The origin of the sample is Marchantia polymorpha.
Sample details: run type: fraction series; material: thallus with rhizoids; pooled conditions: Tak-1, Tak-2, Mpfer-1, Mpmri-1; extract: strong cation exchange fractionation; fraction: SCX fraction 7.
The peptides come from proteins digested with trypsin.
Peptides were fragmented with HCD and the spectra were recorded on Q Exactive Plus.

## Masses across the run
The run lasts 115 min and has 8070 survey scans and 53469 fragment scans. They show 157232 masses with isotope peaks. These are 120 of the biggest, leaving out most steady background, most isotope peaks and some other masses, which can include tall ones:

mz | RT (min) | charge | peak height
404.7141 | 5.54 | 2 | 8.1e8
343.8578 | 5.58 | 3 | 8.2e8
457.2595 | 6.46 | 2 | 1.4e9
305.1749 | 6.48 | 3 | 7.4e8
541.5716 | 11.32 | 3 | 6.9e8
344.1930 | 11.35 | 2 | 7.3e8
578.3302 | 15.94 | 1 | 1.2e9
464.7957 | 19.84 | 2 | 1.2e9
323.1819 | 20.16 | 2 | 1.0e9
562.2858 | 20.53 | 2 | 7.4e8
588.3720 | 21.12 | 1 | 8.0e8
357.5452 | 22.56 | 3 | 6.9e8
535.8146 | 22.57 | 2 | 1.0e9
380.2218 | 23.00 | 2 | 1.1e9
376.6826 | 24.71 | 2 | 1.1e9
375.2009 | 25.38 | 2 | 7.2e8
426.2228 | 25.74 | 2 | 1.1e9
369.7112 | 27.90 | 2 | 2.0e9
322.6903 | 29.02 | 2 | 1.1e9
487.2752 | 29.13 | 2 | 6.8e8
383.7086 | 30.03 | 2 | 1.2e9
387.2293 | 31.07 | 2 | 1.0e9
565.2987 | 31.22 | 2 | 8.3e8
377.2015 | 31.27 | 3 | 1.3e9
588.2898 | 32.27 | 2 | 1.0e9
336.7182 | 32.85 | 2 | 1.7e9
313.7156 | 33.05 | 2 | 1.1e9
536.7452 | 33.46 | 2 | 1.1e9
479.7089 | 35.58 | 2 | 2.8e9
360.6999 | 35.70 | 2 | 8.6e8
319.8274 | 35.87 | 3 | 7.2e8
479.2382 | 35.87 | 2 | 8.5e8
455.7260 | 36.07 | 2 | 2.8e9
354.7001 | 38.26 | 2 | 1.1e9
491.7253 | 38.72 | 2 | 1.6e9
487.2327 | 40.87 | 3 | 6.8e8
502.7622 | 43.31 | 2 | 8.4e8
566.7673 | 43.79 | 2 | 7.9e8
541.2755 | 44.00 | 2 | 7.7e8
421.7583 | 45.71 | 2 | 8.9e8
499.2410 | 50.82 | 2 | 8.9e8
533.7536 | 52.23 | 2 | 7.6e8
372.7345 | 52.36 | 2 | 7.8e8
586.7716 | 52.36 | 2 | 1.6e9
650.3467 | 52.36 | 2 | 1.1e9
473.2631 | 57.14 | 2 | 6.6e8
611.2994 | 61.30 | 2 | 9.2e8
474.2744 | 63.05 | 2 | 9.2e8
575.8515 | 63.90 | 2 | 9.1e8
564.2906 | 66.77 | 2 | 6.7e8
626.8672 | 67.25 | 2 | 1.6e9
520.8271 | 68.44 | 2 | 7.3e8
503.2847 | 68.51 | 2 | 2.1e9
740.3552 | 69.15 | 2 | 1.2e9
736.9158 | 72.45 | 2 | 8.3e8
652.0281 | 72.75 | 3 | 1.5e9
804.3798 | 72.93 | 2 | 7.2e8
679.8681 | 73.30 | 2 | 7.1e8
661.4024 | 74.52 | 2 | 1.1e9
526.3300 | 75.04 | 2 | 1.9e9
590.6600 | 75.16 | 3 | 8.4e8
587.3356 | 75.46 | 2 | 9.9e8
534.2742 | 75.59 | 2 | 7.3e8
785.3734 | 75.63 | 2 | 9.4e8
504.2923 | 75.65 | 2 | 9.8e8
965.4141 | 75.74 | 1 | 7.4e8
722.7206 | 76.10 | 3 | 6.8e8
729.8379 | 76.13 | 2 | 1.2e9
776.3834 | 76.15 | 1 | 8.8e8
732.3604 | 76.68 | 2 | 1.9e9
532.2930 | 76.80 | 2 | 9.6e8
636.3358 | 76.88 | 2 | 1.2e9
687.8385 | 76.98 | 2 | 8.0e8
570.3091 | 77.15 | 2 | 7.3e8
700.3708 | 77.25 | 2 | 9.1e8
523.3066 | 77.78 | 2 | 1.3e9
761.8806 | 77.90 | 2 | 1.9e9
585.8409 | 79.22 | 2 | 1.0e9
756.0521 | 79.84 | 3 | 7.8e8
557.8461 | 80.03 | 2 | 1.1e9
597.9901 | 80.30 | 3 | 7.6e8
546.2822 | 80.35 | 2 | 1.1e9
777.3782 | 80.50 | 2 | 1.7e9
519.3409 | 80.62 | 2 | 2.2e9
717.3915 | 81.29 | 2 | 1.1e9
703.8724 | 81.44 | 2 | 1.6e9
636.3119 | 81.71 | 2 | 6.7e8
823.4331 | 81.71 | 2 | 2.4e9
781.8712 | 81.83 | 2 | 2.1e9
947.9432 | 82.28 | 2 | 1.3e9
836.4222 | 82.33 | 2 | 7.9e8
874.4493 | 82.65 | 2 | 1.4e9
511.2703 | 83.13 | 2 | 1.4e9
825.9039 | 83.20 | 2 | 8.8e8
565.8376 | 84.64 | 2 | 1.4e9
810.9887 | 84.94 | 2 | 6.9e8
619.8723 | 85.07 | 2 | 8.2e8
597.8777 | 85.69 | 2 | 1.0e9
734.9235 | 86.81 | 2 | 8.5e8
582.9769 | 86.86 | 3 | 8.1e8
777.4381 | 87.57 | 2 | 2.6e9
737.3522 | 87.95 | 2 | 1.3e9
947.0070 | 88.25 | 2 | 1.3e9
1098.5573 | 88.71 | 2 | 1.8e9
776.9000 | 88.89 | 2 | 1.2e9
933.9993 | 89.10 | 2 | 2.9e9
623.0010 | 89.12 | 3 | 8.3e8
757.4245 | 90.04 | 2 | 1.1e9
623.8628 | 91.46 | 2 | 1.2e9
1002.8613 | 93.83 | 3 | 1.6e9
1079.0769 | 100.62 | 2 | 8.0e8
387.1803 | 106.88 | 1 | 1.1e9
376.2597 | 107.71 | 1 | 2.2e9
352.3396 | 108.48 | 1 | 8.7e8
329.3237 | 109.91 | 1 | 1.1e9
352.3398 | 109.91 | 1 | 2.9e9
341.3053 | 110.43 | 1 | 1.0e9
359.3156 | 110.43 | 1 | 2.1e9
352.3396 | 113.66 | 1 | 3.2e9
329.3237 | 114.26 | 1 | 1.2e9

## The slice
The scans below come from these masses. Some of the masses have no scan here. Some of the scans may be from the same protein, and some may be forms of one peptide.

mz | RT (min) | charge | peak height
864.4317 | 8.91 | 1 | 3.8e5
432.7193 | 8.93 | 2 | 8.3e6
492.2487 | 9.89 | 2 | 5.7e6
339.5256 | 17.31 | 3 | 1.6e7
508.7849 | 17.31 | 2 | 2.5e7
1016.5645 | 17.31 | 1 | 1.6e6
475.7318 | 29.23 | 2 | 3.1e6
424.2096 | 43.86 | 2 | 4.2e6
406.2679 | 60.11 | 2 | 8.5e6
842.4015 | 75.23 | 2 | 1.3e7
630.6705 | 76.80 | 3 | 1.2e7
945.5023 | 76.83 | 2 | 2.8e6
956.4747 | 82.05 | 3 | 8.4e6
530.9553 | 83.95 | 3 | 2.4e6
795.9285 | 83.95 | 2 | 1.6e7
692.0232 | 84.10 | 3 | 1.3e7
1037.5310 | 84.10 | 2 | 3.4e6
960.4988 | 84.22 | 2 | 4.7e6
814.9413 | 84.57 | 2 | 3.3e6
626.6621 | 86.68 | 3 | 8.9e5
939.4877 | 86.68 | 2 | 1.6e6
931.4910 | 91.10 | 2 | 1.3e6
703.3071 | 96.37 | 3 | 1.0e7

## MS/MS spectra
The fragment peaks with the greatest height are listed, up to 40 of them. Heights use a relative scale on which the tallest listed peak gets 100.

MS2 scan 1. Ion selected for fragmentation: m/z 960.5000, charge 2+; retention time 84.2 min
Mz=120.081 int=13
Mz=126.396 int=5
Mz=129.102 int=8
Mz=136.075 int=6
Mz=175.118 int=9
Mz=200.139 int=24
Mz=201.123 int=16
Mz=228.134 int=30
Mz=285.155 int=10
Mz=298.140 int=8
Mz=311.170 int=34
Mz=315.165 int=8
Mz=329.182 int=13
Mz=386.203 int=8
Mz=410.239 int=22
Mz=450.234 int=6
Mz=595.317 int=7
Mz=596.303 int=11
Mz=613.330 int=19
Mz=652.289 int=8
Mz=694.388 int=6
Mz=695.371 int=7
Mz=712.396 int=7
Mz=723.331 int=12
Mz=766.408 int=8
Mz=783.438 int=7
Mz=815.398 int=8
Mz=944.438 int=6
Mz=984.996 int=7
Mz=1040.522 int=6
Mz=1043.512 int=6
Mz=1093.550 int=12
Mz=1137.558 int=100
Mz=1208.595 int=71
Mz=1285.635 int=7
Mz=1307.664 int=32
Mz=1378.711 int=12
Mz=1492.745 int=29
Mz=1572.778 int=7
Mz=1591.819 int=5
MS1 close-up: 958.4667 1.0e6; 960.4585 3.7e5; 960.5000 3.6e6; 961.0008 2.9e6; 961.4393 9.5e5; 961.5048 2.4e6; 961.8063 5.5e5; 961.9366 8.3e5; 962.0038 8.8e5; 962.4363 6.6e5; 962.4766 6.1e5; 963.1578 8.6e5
Best match: NITVNAVAPGFIASDMTAK
Posterior probability: 99%
Peak assignments:
450.234 → y4
652.289 → y6
723.331 → y7
1137.558 → y11
1208.595 → y12
1307.664 → y13
1378.711 → y14
1492.745 → y15
1591.819 → y16
228.134 → b2
329.182 → b3
613.330 → b6
712.396 → b7
783.438 → b8
129.102 → y1-H2O
201.123 → y2-NH3
311.170 → b3-H2O
410.239 → b4-H2O
595.317 → b6-H2O
596.303 → b6-NH3
694.388 → b7-H2O
695.371 → b7-NH3
766.408 → b8-NH3
200.139 → a2
285.155 → int(VNA)
315.165 → int(TVN)
386.203 → int(TVNA)
120.081 → F immonium

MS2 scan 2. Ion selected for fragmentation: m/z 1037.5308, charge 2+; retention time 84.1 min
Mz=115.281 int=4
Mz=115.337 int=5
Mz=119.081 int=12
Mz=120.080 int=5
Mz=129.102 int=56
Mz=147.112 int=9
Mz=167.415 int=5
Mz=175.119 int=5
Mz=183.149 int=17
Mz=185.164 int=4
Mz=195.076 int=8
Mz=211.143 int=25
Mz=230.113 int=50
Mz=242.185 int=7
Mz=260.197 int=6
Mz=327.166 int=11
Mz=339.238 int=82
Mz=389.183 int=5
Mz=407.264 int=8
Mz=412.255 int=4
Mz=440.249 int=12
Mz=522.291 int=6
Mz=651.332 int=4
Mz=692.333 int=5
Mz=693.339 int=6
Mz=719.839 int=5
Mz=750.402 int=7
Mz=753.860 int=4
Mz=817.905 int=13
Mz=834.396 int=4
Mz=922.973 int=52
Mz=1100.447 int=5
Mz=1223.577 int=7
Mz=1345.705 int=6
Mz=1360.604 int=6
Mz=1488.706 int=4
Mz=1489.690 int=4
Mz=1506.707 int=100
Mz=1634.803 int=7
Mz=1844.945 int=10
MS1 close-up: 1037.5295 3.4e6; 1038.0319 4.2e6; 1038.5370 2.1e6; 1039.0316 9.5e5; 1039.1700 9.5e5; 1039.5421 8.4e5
Best match: TQPLKPWTEQDVEDFIK
Posterior probability: 99%
Peak assignments:
147.112 → y1
260.197 → y2
407.264 → y3
522.291 → y4
651.332 → y5
750.402 → y6
1223.577 → y10
1506.707 → y12
753.860 → y12++
1634.803 → y13
817.905 → y13++
1844.945 → y15
922.973 → y15++
230.113 → b2
327.166 → b3
440.249 → b4
834.396 → b14++
129.102 → y1-H2O
242.185 → y2-H2O
1488.706 → y12-H2O
1489.690 → y12-NH3
412.255 → a4
183.149 → int(PL-CO)
211.143 → int(PL)
339.238 → int(PLK)
120.080 → F immonium

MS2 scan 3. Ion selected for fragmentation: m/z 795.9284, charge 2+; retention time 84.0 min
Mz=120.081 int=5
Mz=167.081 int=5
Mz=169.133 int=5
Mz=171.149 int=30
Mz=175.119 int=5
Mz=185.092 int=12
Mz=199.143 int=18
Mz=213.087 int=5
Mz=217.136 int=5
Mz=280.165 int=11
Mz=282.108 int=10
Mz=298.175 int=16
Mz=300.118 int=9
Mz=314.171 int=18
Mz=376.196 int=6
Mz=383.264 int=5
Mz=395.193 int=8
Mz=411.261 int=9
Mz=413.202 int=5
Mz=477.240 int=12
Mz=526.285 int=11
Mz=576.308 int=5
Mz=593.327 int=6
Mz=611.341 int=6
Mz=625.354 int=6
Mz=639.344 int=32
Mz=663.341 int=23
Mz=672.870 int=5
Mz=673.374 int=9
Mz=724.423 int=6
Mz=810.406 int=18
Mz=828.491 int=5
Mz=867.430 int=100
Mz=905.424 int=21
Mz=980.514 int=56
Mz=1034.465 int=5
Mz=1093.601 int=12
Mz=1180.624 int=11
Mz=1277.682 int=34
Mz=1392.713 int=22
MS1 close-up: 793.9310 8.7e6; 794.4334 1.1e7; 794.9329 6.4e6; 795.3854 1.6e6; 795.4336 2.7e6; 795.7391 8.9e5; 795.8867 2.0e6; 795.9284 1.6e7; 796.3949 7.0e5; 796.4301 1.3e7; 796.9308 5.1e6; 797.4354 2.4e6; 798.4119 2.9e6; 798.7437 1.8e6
Best match: VVDPSLLGFSVTSNR
Posterior probability: 99%
Peak assignments:
175.119 → y1
376.196 → y3
477.240 → y4
576.308 → y5
663.341 → y6
810.406 → y7
867.430 → y8
980.514 → y9
1093.601 → y10
1180.624 → y11
1277.682 → y12
639.344 → y12++
1392.713 → y13
199.143 → b2
314.171 → b3
611.341 → b6
724.423 → b7
593.327 → b6-H2O
171.149 → a2
167.081 → int(PS-H2O)
185.092 → int(PS)
213.087 → int(DP)
280.165 → int(PSL-H2O)
282.108 → int(DPS-H2O)
298.175 → int(PSL)
300.118 → int(DPS)
411.261 → int(PSLL)
413.202 → int(DPSL)
120.081 → F immonium

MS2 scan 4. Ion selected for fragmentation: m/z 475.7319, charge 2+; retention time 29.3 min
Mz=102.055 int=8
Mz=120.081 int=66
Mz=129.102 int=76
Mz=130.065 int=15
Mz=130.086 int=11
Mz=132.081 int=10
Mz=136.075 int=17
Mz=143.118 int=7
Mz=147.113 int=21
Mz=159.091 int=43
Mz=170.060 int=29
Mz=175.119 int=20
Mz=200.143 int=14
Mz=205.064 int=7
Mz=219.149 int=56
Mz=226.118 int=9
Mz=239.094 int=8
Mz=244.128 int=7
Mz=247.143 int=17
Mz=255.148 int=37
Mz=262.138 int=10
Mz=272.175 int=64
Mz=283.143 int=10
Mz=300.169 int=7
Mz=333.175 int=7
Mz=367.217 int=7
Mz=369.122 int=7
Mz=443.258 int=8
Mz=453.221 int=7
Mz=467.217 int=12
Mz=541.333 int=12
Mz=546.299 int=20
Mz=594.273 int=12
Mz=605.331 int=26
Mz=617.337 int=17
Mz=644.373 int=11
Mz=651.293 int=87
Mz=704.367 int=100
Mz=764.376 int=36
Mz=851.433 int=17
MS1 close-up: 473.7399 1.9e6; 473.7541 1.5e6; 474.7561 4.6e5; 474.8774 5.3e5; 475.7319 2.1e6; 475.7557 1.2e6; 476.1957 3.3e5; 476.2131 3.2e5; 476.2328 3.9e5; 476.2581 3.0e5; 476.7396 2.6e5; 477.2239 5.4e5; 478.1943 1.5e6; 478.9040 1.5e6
Best match: WLGSSSADK
Posterior probability: 85%
Also possible: WIGSSSADK (15%)
Peak assignments under the best match:
147.113 → y1
262.138 → y2
333.175 → y3
594.273 → y6
651.293 → y7
764.376 → y8
300.169 → b2
129.102 → y1-H2O
130.086 → y1-NH3
244.128 → y2-H2O
272.175 → a2
467.217 → prec-NH3++
159.091 → W immonium

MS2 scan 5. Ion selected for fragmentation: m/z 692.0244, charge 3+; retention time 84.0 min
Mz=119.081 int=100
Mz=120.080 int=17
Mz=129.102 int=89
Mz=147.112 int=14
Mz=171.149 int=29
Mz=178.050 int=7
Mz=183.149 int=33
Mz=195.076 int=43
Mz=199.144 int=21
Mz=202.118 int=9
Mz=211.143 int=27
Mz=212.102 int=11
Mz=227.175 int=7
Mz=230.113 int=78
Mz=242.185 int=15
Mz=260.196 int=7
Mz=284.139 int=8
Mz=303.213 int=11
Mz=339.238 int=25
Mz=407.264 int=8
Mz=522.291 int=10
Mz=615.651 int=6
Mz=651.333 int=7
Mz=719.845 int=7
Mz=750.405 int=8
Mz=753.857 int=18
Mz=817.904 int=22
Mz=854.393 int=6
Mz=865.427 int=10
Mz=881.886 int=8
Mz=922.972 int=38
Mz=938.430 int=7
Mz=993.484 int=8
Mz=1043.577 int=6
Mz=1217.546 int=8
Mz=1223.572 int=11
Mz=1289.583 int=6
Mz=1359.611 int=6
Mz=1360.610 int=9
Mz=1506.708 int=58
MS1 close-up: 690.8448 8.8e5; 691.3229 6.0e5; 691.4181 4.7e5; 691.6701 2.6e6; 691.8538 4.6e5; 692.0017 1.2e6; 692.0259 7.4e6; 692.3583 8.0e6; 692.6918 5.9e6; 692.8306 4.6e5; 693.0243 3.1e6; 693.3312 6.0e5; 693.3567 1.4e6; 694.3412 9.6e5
Same neutral mass as scan 2, at another charge and at about the same time. Shared peaks include that scan's y4, y5, y6, y10, y12, y12++, y13++ and y15++.
Best match: TQPLKPWTEQDVEDFIK
Posterior probability: 99%
Peak assignments:
147.112 → y1
260.196 → y2
407.264 → y3
522.291 → y4
651.333 → y5
750.405 → y6
865.427 → y7
993.484 → y8
1223.572 → y10
1506.708 → y12
753.857 → y12++
817.904 → y13++
922.972 → y15++
615.651 → y15+++
230.113 → b2
129.102 → y1-H2O
242.185 → y2-H2O
212.102 → b2-H2O
202.118 → a2
183.149 → int(PL-CO)
211.143 → int(PL)
284.139 → int(PW)
339.238 → int(PLK)
120.080 → F immonium

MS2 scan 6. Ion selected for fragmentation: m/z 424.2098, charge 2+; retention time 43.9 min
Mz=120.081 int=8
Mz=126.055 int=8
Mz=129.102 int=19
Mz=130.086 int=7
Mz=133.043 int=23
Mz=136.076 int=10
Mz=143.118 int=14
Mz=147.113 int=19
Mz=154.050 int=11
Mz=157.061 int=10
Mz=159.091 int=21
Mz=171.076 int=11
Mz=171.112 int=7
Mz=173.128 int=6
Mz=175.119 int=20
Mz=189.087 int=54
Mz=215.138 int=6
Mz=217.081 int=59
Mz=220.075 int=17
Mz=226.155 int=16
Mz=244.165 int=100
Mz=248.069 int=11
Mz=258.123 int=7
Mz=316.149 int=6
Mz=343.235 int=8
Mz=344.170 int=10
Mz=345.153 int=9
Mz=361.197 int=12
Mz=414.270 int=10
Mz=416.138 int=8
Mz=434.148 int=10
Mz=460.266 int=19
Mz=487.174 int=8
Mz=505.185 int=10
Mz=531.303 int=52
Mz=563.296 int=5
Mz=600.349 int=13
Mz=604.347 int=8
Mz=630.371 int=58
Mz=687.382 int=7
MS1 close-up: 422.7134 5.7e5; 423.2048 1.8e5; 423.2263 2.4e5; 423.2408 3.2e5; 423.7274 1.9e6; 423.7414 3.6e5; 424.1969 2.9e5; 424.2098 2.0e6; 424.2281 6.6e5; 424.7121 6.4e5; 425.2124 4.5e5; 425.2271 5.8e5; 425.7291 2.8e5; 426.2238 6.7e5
Best match: C(cam)SWAVPK
Posterior probability: 99%
Peak assignments:
147.113 → y1
244.165 → y2
343.235 → y3
414.270 → y4
600.349 → y5
687.382 → y6
248.069 → b2
434.148 → b3
505.185 → b4
129.102 → y1-H2O
130.086 → y1-NH3
226.155 → y2-H2O
416.138 → b3-H2O
487.174 → b4-H2O
133.043 → a1
220.075 → a2
345.153 → int(SWA)
159.091 → W immonium
Likely also present: SEVAVWR (2+, m/z 423.73): y1 175.119, b2 217.081, b3 316.149, y2 361.197, y3 460.266, y4 531.303, y5 630.371

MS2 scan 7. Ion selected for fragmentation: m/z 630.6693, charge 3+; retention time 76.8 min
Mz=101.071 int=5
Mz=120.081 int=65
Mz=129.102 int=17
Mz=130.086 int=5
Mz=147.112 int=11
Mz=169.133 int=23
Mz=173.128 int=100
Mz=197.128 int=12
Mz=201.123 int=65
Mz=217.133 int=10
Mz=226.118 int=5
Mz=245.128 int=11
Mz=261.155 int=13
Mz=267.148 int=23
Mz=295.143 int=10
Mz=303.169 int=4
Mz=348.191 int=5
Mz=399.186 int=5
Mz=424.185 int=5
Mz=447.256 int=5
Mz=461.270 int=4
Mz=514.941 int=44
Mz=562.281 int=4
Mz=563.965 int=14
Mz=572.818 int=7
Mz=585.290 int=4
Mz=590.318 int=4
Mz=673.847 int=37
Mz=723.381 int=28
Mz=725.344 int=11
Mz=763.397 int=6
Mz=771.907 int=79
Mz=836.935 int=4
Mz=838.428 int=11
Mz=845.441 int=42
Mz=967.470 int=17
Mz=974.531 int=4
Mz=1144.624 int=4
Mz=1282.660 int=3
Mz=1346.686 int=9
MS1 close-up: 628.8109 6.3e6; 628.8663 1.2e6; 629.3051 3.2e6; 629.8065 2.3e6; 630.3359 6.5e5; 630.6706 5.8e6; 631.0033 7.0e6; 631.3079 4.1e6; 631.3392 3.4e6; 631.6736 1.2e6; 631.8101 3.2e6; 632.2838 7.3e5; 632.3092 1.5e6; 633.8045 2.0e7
Best match: TVFPVSDAVIRDESLNK
Posterior probability: 99%
Peak assignments:
147.112 → y1
261.155 → y2
461.270 → y4
590.318 → y5
974.531 → y8
1144.624 → y10
572.818 → y10++
1346.686 → y12
673.847 → y12++
723.381 → y13++
771.907 → y14++
514.941 → y14+++
845.441 → y15++
563.965 → y15+++
201.123 → b2
348.191 → b3
129.102 → y1-H2O
130.086 → y1-NH3
763.397 → y14-NH3++
836.935 → y15-NH3++
173.128 → a2
169.133 → int(PV-CO)
197.128 → int(PV)
217.133 → int(FP-CO)
245.128 → int(FP)
399.186 → int(PVSD)
120.081 → F immonium
Likely also present: FFELYDSGGVK (2+, m/z 631.31): b2 295.143, b3 424.185, y5 447.256, y6 562.281, y7 725.344, y8 838.428, y9 967.470

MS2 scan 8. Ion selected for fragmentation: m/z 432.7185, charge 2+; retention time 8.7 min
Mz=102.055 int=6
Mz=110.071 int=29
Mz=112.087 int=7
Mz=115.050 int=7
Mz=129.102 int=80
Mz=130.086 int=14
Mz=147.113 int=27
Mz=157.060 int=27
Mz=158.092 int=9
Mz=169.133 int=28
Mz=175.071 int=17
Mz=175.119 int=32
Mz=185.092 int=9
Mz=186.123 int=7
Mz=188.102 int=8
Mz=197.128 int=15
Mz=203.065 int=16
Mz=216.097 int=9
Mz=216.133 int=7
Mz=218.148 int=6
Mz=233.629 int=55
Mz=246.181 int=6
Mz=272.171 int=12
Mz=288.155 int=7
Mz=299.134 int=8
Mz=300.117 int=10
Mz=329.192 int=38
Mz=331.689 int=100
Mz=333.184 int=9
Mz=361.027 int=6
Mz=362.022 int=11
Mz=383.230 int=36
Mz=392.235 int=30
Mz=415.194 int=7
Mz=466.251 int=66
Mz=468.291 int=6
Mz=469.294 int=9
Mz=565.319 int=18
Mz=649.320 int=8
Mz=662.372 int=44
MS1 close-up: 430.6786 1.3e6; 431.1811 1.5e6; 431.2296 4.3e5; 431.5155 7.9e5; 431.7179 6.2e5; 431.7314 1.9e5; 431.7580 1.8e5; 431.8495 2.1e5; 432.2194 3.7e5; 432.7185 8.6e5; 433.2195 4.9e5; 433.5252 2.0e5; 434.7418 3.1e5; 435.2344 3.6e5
Best match: SDPVHGPR
Posterior probability: 99%
Peak assignments:
175.119 → y1
272.171 → y2
329.192 → y3
466.251 → y4
233.629 → y4++
565.319 → y5
662.372 → y6
331.689 → y6++
203.065 → b2
300.117 → b3
158.092 → y1-NH3
175.071 → a2
169.133 → int(PV-CO)
197.128 → int(PV)
110.071 → H immonium
112.087 → R-NH3 immonium

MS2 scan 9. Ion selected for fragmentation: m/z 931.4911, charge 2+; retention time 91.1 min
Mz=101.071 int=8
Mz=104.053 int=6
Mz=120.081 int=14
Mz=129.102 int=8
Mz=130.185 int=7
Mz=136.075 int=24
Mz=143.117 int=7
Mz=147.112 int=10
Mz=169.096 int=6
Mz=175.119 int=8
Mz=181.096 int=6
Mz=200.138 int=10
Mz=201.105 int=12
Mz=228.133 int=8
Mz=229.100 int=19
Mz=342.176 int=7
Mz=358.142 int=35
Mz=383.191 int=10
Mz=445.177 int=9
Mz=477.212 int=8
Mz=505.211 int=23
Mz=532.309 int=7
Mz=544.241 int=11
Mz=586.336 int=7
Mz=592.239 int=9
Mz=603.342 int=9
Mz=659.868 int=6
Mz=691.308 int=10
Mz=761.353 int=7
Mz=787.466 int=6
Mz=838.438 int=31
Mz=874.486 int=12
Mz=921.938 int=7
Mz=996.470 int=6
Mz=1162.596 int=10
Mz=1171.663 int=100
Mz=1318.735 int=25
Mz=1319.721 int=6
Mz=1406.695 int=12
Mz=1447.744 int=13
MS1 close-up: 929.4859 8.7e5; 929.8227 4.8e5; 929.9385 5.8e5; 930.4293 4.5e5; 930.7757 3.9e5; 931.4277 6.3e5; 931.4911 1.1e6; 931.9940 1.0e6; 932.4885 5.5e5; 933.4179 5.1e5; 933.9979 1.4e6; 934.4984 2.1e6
Best match: VSPMEFPSLSAIASANIK
Posterior probability: 90%
Peak assignments:
147.112 → y1
532.309 → y5
603.342 → y6
787.466 → y8
874.486 → y9
1171.663 → y12
586.336 → y12++
1318.735 → y13
659.868 → y13++
838.438 → y16++
544.241 → b5
691.308 → b6
129.102 → y1-H2O
169.096 → b2-H2O
200.138 → int(NI-CO)
201.105 → int(PM-CO)
228.133 → int(NI)
229.100 → int(PM)
358.142 → int(PME)
505.211 → int(PMEF)
104.053 → M immonium
120.081 → F immonium

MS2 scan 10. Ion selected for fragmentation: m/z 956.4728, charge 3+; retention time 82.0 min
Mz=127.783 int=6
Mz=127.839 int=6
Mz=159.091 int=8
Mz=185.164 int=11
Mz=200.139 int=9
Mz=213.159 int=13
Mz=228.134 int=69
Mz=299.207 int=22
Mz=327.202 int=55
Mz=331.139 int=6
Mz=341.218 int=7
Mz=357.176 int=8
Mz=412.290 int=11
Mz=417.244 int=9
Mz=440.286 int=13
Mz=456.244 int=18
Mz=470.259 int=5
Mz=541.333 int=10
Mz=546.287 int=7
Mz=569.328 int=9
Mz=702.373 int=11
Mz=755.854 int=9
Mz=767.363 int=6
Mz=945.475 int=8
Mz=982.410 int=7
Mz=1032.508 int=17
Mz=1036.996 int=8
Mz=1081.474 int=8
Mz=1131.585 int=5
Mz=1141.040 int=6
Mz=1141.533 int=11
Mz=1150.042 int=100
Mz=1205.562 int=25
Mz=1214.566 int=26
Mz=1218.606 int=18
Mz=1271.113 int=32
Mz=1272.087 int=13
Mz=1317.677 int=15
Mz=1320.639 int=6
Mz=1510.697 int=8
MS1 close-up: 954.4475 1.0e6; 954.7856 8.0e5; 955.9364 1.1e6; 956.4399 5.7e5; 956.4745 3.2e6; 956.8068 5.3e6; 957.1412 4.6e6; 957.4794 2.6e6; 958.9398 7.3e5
Best match: GGIVIEPESTDTDHVVSVSGWGVENGVK
Posterior probability: 90%
Peak assignments:
417.244 → y4
546.287 → y5
702.373 → y7
945.475 → y9
1032.508 → y10
1131.585 → y11
1218.606 → y12
1317.677 → y13
1036.996 → y20++
1150.042 → y22++
1214.566 → y23++
1271.113 → y24++
1320.639 → y25++
228.134 → b3
327.202 → b4
440.286 → b5
569.328 → b6
1141.040 → y22-H2O++
1141.533 → y22-NH3++
1205.562 → y23-H2O++
200.139 → a3
299.207 → a4
412.290 → a5
541.333 → a6
185.164 → int(IV-CO)
213.159 → int(IV)
331.139 → int(SGW)
159.091 → W immonium

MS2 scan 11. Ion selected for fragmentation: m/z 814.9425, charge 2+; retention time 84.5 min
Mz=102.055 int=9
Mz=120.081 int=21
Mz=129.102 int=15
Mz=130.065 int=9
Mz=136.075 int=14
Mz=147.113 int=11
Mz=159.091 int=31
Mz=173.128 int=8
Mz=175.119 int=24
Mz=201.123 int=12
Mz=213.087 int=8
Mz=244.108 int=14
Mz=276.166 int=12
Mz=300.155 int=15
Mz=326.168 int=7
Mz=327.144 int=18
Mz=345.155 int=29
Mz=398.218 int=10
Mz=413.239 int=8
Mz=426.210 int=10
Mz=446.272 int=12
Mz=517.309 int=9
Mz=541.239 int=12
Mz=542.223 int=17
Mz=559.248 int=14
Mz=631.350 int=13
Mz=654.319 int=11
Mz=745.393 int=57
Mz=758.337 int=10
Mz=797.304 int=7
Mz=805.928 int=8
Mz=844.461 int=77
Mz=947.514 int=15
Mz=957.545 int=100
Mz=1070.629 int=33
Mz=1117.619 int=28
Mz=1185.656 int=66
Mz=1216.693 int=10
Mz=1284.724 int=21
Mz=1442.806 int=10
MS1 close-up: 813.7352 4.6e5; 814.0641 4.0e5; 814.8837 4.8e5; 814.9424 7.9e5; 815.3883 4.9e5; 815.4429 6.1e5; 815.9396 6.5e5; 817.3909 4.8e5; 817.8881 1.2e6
Best match: WGTVDILVNNAGITR
Posterior probability: 99%
Peak assignments:
175.119 → y1
276.166 → y2
446.272 → y4
517.309 → y5
631.350 → y6
745.393 → y7
844.461 → y8
957.545 → y9
1070.629 → y10
1185.656 → y11
1284.724 → y12
244.108 → b2
345.155 → b3
559.248 → b5
327.144 → b3-H2O
426.210 → b4-H2O
541.239 → b5-H2O
654.319 → b6-H2O
805.928 → prec-H2O++
173.128 → int(TV-CO)
201.123 → int(TV)
159.091 → W immonium

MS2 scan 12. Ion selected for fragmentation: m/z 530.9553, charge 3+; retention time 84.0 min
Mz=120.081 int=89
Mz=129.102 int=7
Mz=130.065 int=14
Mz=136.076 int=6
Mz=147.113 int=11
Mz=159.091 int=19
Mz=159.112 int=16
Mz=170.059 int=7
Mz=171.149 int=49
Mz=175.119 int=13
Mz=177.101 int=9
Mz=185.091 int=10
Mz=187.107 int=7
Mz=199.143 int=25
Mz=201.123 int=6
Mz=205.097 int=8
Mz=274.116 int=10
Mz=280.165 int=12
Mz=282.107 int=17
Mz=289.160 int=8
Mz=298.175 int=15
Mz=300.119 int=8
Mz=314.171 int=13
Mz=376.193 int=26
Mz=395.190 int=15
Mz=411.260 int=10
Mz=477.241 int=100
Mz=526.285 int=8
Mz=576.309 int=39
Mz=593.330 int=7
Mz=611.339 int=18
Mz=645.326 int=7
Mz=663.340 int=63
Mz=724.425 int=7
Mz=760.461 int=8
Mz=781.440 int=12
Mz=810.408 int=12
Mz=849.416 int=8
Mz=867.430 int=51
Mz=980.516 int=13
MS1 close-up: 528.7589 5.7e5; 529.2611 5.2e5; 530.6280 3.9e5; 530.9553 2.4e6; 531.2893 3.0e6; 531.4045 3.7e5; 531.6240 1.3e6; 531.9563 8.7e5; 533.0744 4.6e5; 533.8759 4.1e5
The same neutral mass as scan 3, at another charge and at about the same time. Shared peaks include that scan's y1, y3, y4, y5, y6, y7, y8 and y9.
Best match: VVDPSLLGFSVTSNR
Posterior probability: 99%
Peak assignments:
175.119 → y1
289.160 → y2
376.193 → y3
477.241 → y4
576.309 → y5
663.340 → y6
810.408 → y7
867.430 → y8
980.516 → y9
199.143 → b2
314.171 → b3
611.339 → b6
724.425 → b7
781.440 → b8
645.326 → y6-H2O
849.416 → y8-H2O
593.330 → b6-H2O
171.149 → a2
159.112 → int(SV-CO)
177.101 → int(GF-CO)
185.091 → int(PS)
187.107 → int(SV)
201.123 → int(SL)
205.097 → int(GF)
280.165 → int(PSL-H2O)
282.107 → int(DPS-H2O)
298.175 → int(PSL)
300.119 → int(DPS)
411.260 → int(PSLL)
120.081 → F immonium

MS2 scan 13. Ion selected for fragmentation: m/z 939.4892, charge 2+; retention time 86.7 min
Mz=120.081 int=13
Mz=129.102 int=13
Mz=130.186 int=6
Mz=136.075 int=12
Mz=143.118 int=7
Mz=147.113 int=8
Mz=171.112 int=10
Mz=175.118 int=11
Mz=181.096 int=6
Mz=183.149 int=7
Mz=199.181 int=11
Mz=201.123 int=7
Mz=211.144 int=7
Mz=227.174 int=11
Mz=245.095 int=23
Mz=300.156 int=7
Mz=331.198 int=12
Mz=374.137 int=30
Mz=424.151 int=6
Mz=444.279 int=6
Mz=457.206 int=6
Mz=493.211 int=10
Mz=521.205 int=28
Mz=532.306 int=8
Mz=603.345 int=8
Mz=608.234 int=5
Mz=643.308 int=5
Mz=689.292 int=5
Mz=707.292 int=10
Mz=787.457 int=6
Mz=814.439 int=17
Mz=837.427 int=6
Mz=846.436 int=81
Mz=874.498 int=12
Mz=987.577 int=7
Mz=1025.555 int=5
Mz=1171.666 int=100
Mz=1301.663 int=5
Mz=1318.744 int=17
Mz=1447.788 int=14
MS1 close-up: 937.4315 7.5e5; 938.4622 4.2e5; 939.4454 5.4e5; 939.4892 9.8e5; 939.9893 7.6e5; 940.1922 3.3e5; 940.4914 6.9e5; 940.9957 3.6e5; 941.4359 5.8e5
Compared with scan 9, this peptide measures about 16.00 Da heavier. Recurring here: that scan's y1, y5, y6, y8, y9, y12 and y13. Moved by the same mass, divided by the ion's charge: that scan's y16++ to 846.436.
Best match: VSPM(ox)EFPSLSAIASANIK
Posterior probability: 99%
Peak assignments:
147.113 → y1
532.306 → y5
603.345 → y6
787.457 → y8
874.498 → y9
987.577 → y10
1171.666 → y12
1318.744 → y13
1447.788 → y14
846.436 → y16++
129.102 → y1-H2O
814.439 → y16-CH4SO++
837.427 → y16-H2O++
643.308 → b6-CH4SO
689.292 → b6-H2O
201.123 → int(SL)
245.095 → int(PM(ox))
374.137 → int(PM(ox)E)
424.151 → int(M(ox)EF)
521.205 → int(PM(ox)EF)
120.081 → F immonium

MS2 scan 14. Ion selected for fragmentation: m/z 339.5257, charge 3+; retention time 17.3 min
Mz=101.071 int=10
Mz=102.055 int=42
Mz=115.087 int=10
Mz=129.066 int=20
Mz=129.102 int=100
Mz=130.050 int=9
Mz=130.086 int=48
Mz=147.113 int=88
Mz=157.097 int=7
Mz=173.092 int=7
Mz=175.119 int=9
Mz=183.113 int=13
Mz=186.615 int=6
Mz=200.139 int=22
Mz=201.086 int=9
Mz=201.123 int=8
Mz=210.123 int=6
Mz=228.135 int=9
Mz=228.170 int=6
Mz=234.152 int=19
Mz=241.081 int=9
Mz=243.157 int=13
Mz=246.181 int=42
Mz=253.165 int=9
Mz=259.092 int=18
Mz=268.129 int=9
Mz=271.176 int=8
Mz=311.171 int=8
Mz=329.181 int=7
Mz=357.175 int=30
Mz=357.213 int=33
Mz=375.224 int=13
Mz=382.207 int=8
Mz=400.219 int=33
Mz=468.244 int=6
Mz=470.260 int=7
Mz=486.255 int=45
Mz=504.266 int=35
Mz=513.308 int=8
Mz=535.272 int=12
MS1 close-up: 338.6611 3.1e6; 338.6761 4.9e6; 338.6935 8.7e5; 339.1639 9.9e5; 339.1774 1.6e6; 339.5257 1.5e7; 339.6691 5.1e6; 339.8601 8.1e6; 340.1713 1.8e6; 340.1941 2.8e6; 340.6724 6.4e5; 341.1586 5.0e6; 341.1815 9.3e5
Best match: AKAEIEEVK
Posterior probability: 99%
Peak assignments:
147.113 → y1
246.181 → y2
375.224 → y3
504.266 → y4
200.139 → b2
271.176 → b3
400.219 → b4
513.308 → b5
129.102 → y1-H2O
130.086 → y1-NH3
228.170 → y2-H2O
357.213 → y3-H2O
486.255 → y4-H2O
183.113 → b2-NH3
253.165 → b3-H2O
382.207 → b4-H2O
173.092 → int(AE-CO)
201.086 → int(AE)
241.081 → int(EE-H2O)
259.092 → int(EE)
311.171 → int(KAE-H2O)
329.181 → int(KAE)
102.055 → E immonium

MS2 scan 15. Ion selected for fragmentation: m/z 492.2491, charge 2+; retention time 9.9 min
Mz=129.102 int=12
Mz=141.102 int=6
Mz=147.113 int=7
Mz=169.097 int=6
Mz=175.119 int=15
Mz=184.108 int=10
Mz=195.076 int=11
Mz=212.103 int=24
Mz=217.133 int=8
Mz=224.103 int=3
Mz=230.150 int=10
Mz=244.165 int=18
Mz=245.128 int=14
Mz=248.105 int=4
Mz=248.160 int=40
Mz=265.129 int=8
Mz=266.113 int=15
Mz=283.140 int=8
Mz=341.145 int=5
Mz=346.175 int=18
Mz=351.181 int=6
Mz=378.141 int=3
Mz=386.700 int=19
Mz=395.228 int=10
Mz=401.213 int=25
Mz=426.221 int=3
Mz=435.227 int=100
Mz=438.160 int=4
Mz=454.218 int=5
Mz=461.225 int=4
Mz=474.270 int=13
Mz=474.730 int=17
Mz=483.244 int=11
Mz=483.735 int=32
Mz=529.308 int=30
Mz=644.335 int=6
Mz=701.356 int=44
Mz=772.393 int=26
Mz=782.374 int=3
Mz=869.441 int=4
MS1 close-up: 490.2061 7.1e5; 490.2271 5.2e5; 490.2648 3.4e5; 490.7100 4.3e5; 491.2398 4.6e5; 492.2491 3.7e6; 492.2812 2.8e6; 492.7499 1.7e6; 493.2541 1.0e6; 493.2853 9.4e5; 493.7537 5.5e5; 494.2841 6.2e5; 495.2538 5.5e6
Best match: unidentified

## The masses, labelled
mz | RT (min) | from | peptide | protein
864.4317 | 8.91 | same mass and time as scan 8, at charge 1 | SDPVHGPR | Succinate dehydrogenase subunit 6, mitochondrial (A0A176VL72)
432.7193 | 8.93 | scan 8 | SDPVHGPR | Succinate dehydrogenase subunit 6, mitochondrial (A0A176VL72)
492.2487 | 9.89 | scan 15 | unknown | -
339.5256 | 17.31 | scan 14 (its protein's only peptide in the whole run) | AKAEIEEVK | Uncharacterized protein (A0A176VQR3) (rests on one peptide)
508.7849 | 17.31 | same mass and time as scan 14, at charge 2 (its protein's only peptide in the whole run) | AKAEIEEVK | Uncharacterized protein (A0A176VQR3) (rests on one peptide)
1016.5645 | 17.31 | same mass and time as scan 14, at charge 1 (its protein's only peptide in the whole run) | AKAEIEEVK | Uncharacterized protein (A0A176VQR3) (rests on one peptide)
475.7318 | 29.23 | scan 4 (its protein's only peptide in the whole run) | WLGSSSADK | WDR5-like beta-propeller domain-containing protein (A0A176WCZ5) (rests on one peptide)
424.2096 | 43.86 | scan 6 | C(cam)SWAVPK | Peptidase C1A papain C-terminal domain-containing protein (A0AAF6BM32)
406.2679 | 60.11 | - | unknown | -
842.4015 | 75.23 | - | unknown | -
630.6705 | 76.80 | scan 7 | TVFPVSDAVIRDESLNK | GYF domain-containing protein (A0A2R6XI92)
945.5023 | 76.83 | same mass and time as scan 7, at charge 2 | TVFPVSDAVIRDESLNK | GYF domain-containing protein (A0A2R6XI92)
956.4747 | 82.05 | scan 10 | GGIVIEPESTDTDHVVSVSGWGVENGVK | Peptidase C1A papain C-terminal domain-containing protein (A0AAF6BM32)
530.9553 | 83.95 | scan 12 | VVDPSLLGFSVTSNR | GYF domain-containing protein (A0A2R6XI92)
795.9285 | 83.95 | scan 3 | VVDPSLLGFSVTSNR | GYF domain-containing protein (A0A2R6XI92)
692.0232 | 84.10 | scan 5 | TQPLKPWTEQDVEDFIK | Succinate dehydrogenase subunit 6, mitochondrial (A0A176VL72)
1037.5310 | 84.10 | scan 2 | TQPLKPWTEQDVEDFIK | Succinate dehydrogenase subunit 6, mitochondrial (A0A176VL72)
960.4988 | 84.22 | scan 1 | NITVNAVAPGFIASDMTAK | 3-oxoacyl-[acyl-carrier-protein] reductase (A0A176WM52)
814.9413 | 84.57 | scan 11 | WGTVDILVNNAGITR | 3-oxoacyl-[acyl-carrier-protein] reductase (A0A176WM52)
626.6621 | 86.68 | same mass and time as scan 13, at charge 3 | VSPM(ox)EFPSLSAIASANIK | GYF domain-containing protein (A0A2R6XI92)
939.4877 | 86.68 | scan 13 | VSPM(ox)EFPSLSAIASANIK | GYF domain-containing protein (A0A2R6XI92)
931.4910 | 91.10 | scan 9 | VSPMEFPSLSAIASANIK | GYF domain-containing protein (A0A2R6XI92)
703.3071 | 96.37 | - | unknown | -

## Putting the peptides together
- Scans 1 and 11: 2 peptides of 3-oxoacyl-[acyl-carrier-protein] reductase (AXG93_1593s1770, A0A176WM52). These scans cover residues 175-189 and 271-289 of its 343 residues.
- Scans 2, 5 and 8: 2 peptides of Succinate dehydrogenase subunit 6, mitochondrial (AXG93_868s1560, A0A176VL72). These scans cover residues 38-62 of its 144 residues.
- Scans 3, 7, 9, 12 and 13: 3 peptides of GYF domain-containing protein (MARPO_0013s0059, A0A2R6XI92). These scans cover residues 1984-2001, 2107-2123 and 2170-2184 of its 2195 residues.
- Scans 6 and 10: 2 peptides of Peptidase C1A papain C-terminal domain-containing protein (Mp_6g00510, A0AAF6BM32). These scans cover residues 266-293 and 326-332 of its 346 residues.